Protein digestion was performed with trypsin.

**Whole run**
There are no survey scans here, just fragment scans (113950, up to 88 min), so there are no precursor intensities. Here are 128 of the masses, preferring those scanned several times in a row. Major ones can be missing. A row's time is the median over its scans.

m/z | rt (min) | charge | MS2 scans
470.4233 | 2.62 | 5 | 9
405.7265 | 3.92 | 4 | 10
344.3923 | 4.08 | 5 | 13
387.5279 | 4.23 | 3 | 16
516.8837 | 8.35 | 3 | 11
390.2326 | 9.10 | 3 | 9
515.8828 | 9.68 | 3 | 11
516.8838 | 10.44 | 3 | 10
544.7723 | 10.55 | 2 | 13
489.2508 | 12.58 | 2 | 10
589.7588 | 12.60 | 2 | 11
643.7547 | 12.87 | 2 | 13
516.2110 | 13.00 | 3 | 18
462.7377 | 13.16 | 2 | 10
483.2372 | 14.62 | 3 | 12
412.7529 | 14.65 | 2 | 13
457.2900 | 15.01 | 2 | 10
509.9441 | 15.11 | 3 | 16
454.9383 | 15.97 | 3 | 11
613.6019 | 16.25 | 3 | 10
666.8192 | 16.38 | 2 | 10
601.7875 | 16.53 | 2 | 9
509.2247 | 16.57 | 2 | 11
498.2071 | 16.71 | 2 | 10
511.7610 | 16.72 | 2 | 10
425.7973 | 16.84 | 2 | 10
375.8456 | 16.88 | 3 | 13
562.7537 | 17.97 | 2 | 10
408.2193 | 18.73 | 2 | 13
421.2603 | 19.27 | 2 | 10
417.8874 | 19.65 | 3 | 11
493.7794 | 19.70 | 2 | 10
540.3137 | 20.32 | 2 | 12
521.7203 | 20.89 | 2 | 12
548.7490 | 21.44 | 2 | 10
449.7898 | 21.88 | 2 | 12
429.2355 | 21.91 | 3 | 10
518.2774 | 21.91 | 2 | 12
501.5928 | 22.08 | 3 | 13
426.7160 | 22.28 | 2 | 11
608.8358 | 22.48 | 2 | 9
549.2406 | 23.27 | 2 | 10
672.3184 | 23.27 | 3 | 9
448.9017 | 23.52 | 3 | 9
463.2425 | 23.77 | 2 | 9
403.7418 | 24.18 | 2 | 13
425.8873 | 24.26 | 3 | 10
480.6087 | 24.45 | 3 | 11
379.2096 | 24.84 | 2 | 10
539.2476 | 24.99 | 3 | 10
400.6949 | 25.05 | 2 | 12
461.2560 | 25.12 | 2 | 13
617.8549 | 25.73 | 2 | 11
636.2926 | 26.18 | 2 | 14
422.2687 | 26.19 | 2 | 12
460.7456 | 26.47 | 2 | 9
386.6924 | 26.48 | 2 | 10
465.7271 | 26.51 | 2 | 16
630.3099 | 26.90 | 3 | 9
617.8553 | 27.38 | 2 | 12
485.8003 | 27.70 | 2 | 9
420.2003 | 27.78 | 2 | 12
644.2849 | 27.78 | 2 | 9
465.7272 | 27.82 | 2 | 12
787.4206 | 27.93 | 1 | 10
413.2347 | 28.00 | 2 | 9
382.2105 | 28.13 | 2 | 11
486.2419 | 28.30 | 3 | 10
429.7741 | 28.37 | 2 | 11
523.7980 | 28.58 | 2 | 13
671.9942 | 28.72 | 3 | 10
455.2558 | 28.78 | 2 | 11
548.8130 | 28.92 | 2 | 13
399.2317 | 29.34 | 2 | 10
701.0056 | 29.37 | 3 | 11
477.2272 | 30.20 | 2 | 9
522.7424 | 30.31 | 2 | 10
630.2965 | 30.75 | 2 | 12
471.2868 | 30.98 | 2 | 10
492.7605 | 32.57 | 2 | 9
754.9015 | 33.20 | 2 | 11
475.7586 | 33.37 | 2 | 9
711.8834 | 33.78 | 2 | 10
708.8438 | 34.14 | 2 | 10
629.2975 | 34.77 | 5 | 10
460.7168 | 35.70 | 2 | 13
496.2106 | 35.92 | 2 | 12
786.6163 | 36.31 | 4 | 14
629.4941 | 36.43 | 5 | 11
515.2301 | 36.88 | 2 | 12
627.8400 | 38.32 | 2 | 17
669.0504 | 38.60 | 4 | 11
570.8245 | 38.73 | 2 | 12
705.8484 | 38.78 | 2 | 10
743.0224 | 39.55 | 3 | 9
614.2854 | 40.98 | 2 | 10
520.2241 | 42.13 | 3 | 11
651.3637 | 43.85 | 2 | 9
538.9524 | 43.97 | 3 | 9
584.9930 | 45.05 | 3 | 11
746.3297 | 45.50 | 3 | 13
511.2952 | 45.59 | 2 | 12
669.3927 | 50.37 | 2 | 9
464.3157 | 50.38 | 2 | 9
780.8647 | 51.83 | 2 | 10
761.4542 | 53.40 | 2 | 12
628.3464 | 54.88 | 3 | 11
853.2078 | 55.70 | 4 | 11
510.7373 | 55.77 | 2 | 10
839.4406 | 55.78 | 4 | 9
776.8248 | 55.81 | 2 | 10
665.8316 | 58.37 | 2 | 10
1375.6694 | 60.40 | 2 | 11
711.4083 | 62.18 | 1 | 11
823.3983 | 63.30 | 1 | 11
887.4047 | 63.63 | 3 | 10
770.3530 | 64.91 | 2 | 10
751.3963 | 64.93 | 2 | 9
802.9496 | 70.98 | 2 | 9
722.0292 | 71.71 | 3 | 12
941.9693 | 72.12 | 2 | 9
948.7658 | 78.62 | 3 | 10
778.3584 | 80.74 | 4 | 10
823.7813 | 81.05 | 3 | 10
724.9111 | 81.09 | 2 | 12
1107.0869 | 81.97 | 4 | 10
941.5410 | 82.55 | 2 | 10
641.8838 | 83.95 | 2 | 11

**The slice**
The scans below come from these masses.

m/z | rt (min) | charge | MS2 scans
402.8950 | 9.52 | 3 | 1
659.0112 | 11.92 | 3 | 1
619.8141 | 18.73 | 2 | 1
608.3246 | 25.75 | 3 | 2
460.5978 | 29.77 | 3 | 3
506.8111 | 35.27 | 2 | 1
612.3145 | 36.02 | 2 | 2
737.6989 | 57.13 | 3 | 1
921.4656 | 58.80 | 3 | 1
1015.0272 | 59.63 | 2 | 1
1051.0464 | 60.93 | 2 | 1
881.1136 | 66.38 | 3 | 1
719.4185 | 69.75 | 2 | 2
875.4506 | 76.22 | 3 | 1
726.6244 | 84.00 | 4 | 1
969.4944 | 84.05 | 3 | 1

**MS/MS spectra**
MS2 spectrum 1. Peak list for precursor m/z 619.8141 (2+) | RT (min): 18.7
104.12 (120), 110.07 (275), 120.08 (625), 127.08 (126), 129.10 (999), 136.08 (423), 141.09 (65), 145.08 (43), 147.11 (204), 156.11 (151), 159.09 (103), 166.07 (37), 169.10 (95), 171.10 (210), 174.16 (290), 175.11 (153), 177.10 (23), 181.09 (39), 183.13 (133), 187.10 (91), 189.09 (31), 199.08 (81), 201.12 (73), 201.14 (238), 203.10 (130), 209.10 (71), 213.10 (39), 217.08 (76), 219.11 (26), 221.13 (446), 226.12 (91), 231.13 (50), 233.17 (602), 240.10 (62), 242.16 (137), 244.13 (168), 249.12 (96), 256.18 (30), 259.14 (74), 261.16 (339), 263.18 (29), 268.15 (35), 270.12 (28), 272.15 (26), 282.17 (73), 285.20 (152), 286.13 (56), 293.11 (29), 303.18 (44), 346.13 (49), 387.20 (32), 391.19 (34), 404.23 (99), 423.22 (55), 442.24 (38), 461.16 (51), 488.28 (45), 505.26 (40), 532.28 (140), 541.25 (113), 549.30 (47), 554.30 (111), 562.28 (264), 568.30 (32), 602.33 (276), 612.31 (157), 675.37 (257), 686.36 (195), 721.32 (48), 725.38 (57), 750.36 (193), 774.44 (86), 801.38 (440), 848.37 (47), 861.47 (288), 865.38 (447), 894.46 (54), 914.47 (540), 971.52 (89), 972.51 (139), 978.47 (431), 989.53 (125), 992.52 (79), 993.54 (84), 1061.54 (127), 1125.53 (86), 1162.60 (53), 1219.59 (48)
Interpretation: IFLDM(+15.99)AQTQR (confident, 99%)
Explained peaks:
y2: 303.18
y3: 404.23
y4: 532.28
y6: 750.36
y7: 865.38
y8: 978.47
y9: 1125.53
b2: 261.16
y3-NH3: 387.20
y6-CH4SO: 686.36
y7-CH4SO: 801.38
y8-CH4SO: 914.47
y9-CH4SO: 1061.54
a2: 233.17
imm. F: 120.08
Probable second peptide in the scan: TFQSVIGQETK (2+), giving b2 249.12, y4 505.26, y5 562.28, y6 675.37, y8 861.47

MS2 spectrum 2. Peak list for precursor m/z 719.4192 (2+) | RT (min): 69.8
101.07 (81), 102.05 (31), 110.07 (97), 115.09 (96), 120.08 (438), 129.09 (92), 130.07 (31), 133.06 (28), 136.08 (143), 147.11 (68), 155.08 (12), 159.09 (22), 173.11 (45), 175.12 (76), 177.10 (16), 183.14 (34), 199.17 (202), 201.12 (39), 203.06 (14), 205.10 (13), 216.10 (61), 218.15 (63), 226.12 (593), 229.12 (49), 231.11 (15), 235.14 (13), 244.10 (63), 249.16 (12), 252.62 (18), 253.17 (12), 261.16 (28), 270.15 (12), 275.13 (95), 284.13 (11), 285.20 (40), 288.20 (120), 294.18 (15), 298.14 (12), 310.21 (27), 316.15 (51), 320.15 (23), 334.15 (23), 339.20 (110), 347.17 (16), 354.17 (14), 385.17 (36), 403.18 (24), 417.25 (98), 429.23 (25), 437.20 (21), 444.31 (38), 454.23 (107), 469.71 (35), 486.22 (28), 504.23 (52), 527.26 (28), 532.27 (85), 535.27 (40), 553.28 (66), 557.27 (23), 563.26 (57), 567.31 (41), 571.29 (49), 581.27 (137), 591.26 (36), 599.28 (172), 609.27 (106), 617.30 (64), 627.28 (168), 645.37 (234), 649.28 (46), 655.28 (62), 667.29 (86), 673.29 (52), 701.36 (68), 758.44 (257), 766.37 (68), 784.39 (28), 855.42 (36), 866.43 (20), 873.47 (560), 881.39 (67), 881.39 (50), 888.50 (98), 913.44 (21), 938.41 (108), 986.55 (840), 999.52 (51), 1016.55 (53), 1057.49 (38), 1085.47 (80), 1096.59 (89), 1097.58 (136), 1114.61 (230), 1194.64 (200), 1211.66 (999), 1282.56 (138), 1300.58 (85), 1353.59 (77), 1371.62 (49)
Interpretation: LLPQIDILDEIR (confident, 99%)
Explained peaks:
y1: 175.12
y2: 288.20
y3: 417.25
y4: 532.27
y6: 758.44
y7: 873.47
y8: 986.55
y9: 1114.61
y10: 1211.66
y9-NH3: 1097.58
y10-NH3: 1194.64
internal LPQ: 339.20
internal PQID: 454.23
internal PQIDI: 567.31
imm. Q: 101.07

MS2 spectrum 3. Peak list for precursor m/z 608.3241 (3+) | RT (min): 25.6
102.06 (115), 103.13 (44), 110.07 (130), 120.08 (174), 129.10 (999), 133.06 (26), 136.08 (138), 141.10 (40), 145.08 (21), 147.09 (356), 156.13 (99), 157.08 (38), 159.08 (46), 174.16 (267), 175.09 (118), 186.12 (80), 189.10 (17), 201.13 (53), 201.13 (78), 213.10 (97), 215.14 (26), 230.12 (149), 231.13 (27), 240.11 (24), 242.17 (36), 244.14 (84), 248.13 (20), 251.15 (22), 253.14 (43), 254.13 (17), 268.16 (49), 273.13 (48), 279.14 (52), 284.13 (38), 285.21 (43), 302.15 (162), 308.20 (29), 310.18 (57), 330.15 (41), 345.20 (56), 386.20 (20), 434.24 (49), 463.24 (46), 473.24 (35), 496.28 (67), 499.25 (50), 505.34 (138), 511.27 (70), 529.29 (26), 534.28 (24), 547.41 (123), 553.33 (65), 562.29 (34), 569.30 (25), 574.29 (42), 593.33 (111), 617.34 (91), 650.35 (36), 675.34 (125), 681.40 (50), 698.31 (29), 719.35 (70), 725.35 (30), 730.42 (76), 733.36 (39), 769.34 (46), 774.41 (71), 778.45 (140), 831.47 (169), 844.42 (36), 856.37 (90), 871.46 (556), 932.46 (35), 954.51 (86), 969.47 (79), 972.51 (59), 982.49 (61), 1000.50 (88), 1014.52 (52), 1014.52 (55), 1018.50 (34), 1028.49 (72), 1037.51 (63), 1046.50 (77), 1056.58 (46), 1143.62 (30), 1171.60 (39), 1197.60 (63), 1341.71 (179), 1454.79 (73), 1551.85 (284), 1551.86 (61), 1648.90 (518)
Interpretation: SSPPIGLDGKPVTTYYK (confident, 99%)
Explained peaks:
y2: 310.18
y3: 473.24
y4: 574.29
y5: 675.34
y6: 774.41
y7: 871.46
y9: 1056.58
y10: 1171.60
y12: 1341.71
y13: 1454.79
y14: 1551.85
y15: 1648.90
y4-NH3++: 279.14
internal PPI: 308.20
internal PIGLD: 496.28
internal PVTTY: 562.29
internal PPIGLD: 593.33
internal PVTTYY: 725.35
imm. Y: 136.08

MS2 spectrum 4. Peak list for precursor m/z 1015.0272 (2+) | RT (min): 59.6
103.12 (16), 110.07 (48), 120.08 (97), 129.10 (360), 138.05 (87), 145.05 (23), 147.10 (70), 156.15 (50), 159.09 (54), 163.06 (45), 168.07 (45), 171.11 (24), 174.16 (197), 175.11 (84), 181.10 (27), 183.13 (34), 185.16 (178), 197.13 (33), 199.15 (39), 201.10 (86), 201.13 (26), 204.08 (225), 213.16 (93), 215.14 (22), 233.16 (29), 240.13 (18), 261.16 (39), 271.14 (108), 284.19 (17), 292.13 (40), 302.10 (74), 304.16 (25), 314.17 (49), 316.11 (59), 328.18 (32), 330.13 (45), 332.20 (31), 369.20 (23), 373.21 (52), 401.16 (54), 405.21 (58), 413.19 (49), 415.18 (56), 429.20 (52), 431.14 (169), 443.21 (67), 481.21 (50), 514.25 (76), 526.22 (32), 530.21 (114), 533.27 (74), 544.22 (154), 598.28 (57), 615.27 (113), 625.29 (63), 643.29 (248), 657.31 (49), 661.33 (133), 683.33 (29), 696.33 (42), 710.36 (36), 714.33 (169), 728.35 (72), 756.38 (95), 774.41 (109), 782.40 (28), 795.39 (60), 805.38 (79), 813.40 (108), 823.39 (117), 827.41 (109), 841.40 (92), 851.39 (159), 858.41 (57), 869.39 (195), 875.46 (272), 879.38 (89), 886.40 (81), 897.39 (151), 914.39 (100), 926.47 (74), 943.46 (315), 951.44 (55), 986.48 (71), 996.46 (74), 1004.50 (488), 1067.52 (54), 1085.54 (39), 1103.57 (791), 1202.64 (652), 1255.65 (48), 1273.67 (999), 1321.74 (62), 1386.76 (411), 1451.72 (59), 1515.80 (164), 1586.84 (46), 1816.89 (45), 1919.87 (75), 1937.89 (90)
Interpretation: IVDDAEIAVVETLQQTER (confident, 99%)
Explained peaks:
y2: 304.16
y3: 405.21
y4: 533.27
y5: 661.33
y6: 774.41
y7: 875.46
y8: 1004.50
y9: 1103.57
y10: 1202.64
y11: 1273.67
y12: 1386.76
y13: 1515.80
y14: 1586.84
y16: 1816.89
b2: 213.16
b3: 328.18
b4: 443.21
b5: 514.25
b6: 643.29
b7: 756.38
b8: 827.41
b9: 926.47
b12: 1255.65
b6-H2O: 625.29
internal AV: 171.11
internal TL-H2O: 197.13
internal TL: 215.14
internal IAV: 284.19
internal DDA: 302.10
internal AEI: 314.17
internal DAE: 316.11
internal VDD: 330.13
internal DAEI: 429.20
internal DDAE: 431.14

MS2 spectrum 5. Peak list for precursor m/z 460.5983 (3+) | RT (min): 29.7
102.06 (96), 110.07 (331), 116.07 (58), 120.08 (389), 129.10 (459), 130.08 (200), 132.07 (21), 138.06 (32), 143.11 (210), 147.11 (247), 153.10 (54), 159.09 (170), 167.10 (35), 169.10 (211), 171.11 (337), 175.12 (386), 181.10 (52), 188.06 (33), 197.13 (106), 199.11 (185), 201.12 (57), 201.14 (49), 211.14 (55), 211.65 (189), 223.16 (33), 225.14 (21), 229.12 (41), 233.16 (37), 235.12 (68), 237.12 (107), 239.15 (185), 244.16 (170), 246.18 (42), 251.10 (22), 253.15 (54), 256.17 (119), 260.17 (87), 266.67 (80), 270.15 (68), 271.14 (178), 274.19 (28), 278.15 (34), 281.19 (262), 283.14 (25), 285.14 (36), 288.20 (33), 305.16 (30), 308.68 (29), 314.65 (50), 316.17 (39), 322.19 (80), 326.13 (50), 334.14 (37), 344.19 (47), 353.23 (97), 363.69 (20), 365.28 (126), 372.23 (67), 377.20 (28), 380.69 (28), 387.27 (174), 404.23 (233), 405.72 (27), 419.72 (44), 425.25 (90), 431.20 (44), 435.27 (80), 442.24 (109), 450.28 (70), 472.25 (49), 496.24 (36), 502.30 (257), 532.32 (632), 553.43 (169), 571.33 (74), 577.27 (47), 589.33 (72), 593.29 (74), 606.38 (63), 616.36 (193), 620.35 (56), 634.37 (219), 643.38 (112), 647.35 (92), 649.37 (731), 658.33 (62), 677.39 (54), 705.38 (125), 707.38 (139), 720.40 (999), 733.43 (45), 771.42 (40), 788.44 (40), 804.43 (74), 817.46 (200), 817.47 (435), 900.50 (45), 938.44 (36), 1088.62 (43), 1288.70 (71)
Interpretation: VRPPPSVDPLFR (confident, 99%)
Explained peaks:
y1: 175.12
y2: 322.19
y3: 435.27
y4: 532.32
y4++: 266.67
y5: 647.35
b2: 256.17
b3: 353.23
b4: 450.28
b6: 634.37
b7: 733.43
y2-NH3: 305.16
b2-NH3: 239.15
b2-NH3++: 120.08
b6-H2O: 616.36
b6-H2O++: 308.68
a6: 606.38
internal PPSVD: 496.24
internal PPPSVD: 593.29

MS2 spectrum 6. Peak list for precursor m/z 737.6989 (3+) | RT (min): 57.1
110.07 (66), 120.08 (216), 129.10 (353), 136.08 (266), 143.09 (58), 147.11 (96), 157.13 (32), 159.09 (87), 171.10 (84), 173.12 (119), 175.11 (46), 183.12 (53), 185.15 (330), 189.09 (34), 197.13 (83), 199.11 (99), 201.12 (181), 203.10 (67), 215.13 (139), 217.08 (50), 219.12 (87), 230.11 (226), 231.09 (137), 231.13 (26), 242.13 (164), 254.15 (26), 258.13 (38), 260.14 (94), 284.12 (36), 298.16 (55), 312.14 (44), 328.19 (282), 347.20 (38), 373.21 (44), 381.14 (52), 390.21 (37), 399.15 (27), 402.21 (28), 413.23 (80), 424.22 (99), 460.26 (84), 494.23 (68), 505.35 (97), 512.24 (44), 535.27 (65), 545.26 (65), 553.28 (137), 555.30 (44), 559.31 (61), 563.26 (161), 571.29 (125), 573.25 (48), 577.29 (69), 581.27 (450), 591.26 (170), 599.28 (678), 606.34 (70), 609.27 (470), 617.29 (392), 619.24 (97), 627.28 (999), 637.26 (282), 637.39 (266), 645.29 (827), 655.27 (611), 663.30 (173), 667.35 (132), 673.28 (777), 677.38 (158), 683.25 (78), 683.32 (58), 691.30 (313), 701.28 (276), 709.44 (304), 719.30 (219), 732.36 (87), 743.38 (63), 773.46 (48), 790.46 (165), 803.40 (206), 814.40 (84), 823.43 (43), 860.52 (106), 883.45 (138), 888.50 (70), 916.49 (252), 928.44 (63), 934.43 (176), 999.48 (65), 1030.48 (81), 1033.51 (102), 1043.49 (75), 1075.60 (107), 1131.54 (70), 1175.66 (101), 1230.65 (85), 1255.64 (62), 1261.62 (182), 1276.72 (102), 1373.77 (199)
Interpretation: FREDALALYTSEAFSTNFK as its M+1 isotope (likely, 65%)
Explained peaks:
y1: 147.11
y6: 743.38
y7: 814.40
y9: 1030.48
y10: 1131.54
b6: 732.36
b7: 803.40
b7++: 402.21
b8: 916.49
y3-H2O: 390.21
a8: 888.50
imm. F: 120.08
imm. Y: 136.08

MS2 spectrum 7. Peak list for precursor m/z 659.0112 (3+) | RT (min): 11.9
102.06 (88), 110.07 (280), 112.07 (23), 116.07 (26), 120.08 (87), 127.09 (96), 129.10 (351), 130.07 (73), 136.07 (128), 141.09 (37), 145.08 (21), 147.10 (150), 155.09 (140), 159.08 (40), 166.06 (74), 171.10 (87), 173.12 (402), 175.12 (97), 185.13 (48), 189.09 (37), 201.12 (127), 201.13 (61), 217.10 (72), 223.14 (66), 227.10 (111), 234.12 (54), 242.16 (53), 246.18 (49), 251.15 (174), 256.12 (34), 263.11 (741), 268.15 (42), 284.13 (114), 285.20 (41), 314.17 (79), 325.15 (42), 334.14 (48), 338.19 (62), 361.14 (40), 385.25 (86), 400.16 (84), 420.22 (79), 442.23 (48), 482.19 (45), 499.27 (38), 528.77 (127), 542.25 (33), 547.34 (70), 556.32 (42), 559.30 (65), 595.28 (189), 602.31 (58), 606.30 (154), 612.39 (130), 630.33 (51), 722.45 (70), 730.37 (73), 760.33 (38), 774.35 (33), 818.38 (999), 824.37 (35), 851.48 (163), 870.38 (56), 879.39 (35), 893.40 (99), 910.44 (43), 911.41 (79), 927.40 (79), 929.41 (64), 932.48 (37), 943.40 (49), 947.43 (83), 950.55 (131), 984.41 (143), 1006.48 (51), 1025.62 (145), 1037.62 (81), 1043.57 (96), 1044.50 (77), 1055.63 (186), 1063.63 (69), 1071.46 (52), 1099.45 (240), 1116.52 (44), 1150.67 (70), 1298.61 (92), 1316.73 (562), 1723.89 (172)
Interpretation: LHSYEGHSLVETVHPIR as its M+1 isotope (confident, 99%)
Explained peaks:
y1: 175.12
y3: 385.25
y6: 722.45
y7: 851.48
y8: 950.55
y9: 1063.63
y10: 1150.67
y15: 1723.89
b2: 251.15
b3: 338.19
b7: 824.37
b8: 911.41
b8-H2O: 893.40
b9-H2O: 1006.48
imm. E: 102.06
imm. H: 110.07
imm. Y: 136.07

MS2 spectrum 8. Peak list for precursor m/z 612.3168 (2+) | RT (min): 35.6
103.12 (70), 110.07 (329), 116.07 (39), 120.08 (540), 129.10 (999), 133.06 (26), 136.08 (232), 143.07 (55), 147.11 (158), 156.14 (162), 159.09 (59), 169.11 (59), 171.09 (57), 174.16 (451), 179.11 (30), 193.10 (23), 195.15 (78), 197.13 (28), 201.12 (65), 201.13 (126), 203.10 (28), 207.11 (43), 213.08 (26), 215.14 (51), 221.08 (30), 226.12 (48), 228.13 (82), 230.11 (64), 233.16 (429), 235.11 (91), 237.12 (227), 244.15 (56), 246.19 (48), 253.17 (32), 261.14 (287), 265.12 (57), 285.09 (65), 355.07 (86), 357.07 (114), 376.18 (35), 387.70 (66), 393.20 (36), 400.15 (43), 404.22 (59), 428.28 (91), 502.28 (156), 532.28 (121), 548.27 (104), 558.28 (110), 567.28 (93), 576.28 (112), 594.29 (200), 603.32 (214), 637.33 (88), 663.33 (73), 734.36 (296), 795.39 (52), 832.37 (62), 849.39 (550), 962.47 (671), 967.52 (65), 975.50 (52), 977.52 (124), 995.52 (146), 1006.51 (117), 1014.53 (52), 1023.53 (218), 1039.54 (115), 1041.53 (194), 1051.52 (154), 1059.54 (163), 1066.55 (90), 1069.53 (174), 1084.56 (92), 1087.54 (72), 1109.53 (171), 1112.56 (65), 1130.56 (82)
Interpretation: IFLDMAQTQR as its M+1 isotope (confident, 99%)
Explained peaks:
y3: 404.22
y4: 532.28
y5: 603.32
y6: 734.36
y7: 849.39
y8: 962.47
y9: 1109.53
a2: 233.16
imm. F: 120.08

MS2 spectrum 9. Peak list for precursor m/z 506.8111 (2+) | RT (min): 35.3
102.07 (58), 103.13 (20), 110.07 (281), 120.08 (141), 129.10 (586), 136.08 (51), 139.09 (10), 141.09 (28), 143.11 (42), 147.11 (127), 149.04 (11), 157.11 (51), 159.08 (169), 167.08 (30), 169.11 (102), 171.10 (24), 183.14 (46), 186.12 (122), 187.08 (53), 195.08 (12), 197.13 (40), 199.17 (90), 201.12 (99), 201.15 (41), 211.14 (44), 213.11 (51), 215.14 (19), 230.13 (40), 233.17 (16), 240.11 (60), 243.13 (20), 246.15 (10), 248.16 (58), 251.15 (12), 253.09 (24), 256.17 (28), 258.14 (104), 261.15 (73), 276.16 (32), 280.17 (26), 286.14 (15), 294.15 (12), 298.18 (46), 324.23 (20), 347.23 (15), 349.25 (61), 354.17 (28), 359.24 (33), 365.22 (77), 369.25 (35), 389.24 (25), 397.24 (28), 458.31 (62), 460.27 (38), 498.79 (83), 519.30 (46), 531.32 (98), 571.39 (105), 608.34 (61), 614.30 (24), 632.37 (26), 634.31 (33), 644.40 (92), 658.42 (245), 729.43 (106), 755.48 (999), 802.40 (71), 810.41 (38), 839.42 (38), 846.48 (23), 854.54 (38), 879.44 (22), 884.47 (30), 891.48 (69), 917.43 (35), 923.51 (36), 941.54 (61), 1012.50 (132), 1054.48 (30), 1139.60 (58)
Interpretation: SAVPSLVLAR (confident, 99%)
Explained peaks:
y2: 246.15
y3: 359.24
y4: 458.31
y5: 571.39
y6: 658.42
y7: 755.48
y8: 854.54
b2: 159.08
internal PSL-H2O: 280.17
internal PSL: 298.18
internal VPSL: 397.24

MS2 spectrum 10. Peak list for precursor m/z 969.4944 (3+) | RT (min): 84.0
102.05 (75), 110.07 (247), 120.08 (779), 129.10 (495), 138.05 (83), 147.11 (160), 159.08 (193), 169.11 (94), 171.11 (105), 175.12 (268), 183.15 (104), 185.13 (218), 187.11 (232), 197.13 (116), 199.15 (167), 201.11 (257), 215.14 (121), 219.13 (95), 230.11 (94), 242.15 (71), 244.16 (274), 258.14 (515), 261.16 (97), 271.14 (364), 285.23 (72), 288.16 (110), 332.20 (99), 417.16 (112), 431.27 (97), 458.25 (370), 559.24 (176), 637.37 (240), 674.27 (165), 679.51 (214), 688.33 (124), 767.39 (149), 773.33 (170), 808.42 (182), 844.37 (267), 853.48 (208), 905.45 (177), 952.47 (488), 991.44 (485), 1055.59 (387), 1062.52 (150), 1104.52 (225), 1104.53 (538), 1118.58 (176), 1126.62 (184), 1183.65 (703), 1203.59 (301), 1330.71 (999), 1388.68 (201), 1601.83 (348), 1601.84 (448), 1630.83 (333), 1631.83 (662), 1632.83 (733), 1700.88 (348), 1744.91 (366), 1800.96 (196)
Interpretation: DADKEDVAFLVVGDVFGATTHTDLVLR as its M+3 isotope (probable, 90%)
Explained peaks:
y1: 175.12
y7: 853.48
y9: 1055.59
y10: 1126.62
y11: 1183.65
y12: 1330.71
y15: 1601.83
y16: 1700.88
b5: 559.24
b6: 674.27
b7: 773.33
b8: 844.37
b9: 991.44
b10: 1104.52
b11: 1203.59
internal GAT: 230.11
internal AFL: 332.20
internal VAFL: 431.27
imm. H: 110.07
imm. F: 120.08

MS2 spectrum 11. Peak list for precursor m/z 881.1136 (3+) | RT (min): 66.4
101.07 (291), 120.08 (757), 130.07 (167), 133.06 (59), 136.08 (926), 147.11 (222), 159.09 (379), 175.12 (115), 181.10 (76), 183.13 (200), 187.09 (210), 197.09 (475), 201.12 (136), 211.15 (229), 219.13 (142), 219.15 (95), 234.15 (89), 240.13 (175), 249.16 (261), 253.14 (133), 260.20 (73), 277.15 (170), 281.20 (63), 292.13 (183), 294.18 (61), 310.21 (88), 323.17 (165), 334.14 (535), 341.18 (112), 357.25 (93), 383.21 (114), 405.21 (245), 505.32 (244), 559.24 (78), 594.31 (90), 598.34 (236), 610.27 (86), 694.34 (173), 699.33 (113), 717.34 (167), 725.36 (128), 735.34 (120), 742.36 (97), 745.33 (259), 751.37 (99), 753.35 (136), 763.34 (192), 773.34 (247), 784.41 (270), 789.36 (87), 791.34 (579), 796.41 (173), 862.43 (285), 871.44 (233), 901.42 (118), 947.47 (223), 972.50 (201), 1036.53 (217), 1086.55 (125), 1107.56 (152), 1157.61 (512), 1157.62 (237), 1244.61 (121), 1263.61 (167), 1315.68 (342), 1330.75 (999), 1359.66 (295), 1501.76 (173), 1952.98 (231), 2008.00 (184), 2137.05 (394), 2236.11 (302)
Interpretation: LYQVEYALESISHAGTAIGIM(+15.99)TEK as its M+1 isotope (likely, 80%)
Explained peaks:
y6: 694.34
y10: 1036.53
y11: 1107.56
y12: 1244.61
y19: 2008.00
y20: 2137.05
y21: 2236.11
b2: 277.15
b3: 405.21
y2-NH3++: 130.07
a2: 249.16
imm. Q: 101.07
imm. Y: 136.08

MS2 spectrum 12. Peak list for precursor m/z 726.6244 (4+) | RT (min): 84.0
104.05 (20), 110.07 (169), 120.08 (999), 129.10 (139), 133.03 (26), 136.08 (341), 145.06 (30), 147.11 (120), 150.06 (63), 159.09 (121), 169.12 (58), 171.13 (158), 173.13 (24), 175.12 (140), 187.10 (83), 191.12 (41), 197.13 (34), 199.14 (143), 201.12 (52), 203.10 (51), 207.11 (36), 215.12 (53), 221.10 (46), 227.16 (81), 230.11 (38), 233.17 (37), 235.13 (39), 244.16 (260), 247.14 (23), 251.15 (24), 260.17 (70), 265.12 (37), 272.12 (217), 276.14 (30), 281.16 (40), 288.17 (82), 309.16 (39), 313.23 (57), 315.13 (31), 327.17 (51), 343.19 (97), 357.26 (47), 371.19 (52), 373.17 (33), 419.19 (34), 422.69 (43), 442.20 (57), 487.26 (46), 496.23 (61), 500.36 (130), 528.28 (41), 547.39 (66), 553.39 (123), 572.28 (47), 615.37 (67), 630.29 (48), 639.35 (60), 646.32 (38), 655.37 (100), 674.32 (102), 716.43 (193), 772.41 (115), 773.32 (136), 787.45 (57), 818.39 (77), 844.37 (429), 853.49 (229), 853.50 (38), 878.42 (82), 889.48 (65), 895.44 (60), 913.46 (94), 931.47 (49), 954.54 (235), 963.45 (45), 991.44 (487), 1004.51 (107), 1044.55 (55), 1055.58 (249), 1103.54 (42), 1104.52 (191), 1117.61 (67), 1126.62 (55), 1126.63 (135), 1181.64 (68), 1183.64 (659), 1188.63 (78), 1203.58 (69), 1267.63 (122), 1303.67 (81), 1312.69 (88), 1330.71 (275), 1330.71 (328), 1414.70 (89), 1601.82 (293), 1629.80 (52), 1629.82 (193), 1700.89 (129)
Interpretation: DADKEDVAFLVVGDVFGATTHTDLVLR (confident, 99%)
Explained peaks:
y1: 175.12
y4: 500.36
y6: 716.43
y7: 853.49
y8: 954.54
y9: 1055.58
y10: 1126.62
y11: 1183.64
y12: 1330.71
y15: 1601.82
y16: 1700.89
b7: 773.32
b8: 844.37
b8++: 422.69
b9: 991.44
b10: 1104.52
b11: 1203.58
y12-H2O: 1312.69
internal VV: 199.14
internal GAT: 230.11
internal VF: 247.14
internal VGD: 272.12
internal FGA: 276.14
internal VVGD: 371.19
internal DKE: 373.17
internal GDVF: 419.19
imm. H: 110.07
imm. F: 120.08

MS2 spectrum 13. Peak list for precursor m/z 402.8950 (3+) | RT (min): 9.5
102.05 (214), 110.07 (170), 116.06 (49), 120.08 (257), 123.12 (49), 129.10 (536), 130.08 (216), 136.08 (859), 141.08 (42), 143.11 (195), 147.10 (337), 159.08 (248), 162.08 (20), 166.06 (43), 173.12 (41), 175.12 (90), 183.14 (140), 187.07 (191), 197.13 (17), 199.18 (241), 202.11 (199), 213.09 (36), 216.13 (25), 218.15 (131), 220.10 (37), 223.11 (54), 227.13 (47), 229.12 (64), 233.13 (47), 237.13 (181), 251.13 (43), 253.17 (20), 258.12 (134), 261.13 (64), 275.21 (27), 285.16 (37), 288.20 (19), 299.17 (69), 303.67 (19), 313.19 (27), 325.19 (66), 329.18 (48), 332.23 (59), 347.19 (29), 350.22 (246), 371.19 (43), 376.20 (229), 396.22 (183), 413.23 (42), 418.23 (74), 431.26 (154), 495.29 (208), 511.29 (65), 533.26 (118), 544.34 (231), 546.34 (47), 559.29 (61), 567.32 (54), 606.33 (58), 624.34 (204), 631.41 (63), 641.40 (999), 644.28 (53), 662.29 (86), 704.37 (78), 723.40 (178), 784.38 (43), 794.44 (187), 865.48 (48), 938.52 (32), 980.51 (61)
Interpretation: LIDAAVEYGKK (confident, 99%)
Explained peaks:
y2: 275.21
y3: 332.23
y4: 495.29
y5: 624.34
y6: 723.40
y7: 794.44
y8: 865.48
y9: 980.51
y5-H2O: 606.33
y5-H2O++: 303.67
internal IDAA: 371.19
imm. E: 102.05
imm. Y: 136.08

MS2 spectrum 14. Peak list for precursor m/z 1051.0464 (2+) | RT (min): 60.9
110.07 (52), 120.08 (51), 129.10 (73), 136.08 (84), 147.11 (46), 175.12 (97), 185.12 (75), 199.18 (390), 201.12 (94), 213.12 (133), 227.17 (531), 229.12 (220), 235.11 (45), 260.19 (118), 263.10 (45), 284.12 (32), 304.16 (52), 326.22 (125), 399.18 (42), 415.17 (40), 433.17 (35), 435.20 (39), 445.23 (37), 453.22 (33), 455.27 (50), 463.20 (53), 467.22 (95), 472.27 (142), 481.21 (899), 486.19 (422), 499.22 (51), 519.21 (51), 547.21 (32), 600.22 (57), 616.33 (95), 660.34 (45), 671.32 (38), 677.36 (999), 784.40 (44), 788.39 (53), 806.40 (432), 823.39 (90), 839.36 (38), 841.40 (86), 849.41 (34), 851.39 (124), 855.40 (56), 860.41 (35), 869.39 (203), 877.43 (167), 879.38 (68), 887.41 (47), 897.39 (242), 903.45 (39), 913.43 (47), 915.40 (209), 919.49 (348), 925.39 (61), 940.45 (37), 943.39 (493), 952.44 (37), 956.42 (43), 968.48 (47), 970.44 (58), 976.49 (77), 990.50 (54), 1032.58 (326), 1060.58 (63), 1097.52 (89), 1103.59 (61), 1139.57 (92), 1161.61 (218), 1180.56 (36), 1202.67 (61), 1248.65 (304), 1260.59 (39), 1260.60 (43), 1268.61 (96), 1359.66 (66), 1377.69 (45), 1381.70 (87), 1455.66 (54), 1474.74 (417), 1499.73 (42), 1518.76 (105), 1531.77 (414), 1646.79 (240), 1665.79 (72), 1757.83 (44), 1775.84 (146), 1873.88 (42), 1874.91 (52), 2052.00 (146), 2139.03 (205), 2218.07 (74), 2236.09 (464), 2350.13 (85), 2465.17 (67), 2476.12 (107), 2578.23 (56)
Interpretation: IIVEDGPESELLEPLYER (probable, 90%)
Explained peaks:
y1: 175.12
y2: 304.16
y5: 677.36
y6: 806.40
y7: 919.49
y8: 1032.58
y9: 1161.61
y10: 1248.65
y11: 1377.69
y12: 1474.74
y13: 1531.77
y14: 1646.79
y15: 1775.84
y16: 1874.91
y5-NH3: 660.34
y6-H2O: 788.39
y15-H2O: 1757.83
a2: 199.18
internal GPE: 284.12
imm. Y: 136.08

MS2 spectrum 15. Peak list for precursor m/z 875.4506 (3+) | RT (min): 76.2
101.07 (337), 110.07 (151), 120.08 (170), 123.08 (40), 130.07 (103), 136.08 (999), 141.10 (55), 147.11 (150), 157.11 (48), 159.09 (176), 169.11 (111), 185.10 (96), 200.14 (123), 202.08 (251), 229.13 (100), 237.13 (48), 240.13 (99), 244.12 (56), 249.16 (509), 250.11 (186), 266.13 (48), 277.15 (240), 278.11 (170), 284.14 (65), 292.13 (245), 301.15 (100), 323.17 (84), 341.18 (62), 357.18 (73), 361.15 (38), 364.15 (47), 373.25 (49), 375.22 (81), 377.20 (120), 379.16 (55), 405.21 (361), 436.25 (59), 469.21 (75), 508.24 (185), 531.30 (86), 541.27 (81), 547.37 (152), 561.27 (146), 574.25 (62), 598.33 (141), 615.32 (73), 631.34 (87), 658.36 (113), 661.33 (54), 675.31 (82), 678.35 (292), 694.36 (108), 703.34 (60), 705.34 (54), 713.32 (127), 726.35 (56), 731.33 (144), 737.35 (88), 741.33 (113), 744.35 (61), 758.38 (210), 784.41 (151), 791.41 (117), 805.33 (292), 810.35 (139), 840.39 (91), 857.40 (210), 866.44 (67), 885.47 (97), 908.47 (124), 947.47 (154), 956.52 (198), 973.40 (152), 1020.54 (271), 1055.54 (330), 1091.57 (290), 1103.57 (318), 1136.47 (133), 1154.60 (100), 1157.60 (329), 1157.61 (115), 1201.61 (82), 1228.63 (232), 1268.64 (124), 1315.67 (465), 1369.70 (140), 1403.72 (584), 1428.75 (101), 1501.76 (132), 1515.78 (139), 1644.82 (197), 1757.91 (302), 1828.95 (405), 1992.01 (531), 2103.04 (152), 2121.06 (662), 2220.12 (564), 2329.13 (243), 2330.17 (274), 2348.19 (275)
Interpretation: LYQVEYALESISHAGTAIGIMTEK (confident, 99%)
Explained peaks:
y1: 147.11
y3: 377.20
y4: 508.24
y6: 678.35
y10: 1020.54
y11: 1091.57
y12: 1228.63
y13: 1315.67
y14: 1428.75
y15: 1515.78
y16: 1644.82
y17: 1757.91
y18: 1828.95
y19: 1992.01
y20: 2121.06
y21: 2220.12
y22: 2348.19
b2: 277.15
b3: 405.21
y6-NH3: 661.33
y20-H2O: 2103.04
y22-H2O: 2330.17
b5-H2O: 615.32
b13-H2O++: 758.38
internal YQ: 292.13
internal AGTA: 301.15
internal QVE: 357.18
internal EYA: 364.15
imm. Q: 101.07
imm. H: 110.07
imm. Y: 136.08

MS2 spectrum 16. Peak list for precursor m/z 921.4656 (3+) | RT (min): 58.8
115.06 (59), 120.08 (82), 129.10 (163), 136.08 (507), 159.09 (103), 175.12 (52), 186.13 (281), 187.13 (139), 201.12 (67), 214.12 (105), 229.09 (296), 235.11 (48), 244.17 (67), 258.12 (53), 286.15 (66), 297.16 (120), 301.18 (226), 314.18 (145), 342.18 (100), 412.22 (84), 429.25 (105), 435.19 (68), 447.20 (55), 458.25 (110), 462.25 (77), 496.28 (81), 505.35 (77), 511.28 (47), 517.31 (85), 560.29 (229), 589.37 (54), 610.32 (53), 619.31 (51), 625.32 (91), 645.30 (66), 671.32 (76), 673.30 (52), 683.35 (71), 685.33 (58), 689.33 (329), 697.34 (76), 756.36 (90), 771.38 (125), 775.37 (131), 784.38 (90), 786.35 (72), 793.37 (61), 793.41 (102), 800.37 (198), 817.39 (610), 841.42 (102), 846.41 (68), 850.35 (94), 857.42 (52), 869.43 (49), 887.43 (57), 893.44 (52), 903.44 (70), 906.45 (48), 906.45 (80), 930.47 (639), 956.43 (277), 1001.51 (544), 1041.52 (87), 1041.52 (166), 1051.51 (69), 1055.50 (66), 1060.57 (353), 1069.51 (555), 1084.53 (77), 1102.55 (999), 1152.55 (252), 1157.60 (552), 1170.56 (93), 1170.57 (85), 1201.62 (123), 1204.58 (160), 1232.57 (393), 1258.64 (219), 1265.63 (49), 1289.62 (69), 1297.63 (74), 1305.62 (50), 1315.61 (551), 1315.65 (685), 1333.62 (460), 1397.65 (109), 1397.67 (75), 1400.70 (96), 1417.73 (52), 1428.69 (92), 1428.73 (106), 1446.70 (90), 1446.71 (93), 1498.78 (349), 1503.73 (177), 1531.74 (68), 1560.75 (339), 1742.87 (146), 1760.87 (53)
Interpretation: YPWLSHGDLYTLGGVTAIQEMQGPK as its M+1 isotope (confident, 99%)
Explained peaks:
y2: 244.17
y3: 301.18
y4: 429.25
y6: 689.33
y7: 817.39
y8: 930.47
y9: 1001.51
y10: 1102.55
y11: 1201.62
y12: 1258.64
b3: 447.20
b4: 560.29
b6: 784.38
b8: 956.43
b9: 1069.51
b10: 1232.57
b11: 1333.62
b12: 1446.70
b13: 1503.73
b14: 1560.75
b16: 1760.87
y1-H2O: 129.10
y4-NH3: 412.22
y6-H2O: 671.32
y7-NH3: 800.37
b11-H2O: 1315.61
b12-H2O: 1428.69
b16-H2O: 1742.87
a9: 1041.52
a10: 1204.58
a11: 1305.62
internal GGV: 214.12
imm. Y: 136.08
imm. W: 159.09

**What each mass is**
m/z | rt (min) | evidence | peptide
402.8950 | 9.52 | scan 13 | LIDAAVEYGKK
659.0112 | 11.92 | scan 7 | LHSYEGHSLVETVHPIR as its M+1 isotope
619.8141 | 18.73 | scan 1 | IFLDM(+15.99)AQTQR
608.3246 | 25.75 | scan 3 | SSPPIGLDGKPVTTYYK
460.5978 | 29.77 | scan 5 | VRPPPSVDPLFR
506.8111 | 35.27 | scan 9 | SAVPSLVLAR
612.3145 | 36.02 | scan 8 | IFLDMAQTQR as its M+1 isotope
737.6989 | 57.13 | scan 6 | FREDALALYTSEAFSTNFK as its M+1 isotope (uncertain)
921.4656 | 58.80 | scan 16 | YPWLSHGDLYTLGGVTAIQEMQGPK as its M+1 isotope
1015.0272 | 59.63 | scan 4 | IVDDAEIAVVETLQQTER
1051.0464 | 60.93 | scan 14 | IIVEDGPESELLEPLYER
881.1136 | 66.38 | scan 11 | LYQVEYALESISHAGTAIGIM(+15.99)TEK as its M+1 isotope (uncertain)
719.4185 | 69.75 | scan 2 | LLPQIDILDEIR
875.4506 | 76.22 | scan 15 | LYQVEYALESISHAGTAIGIMTEK
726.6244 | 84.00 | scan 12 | DADKEDVAFLVVGDVFGATTHTDLVLR
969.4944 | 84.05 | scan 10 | DADKEDVAFLVVGDVFGATTHTDLVLR as its M+3 isotope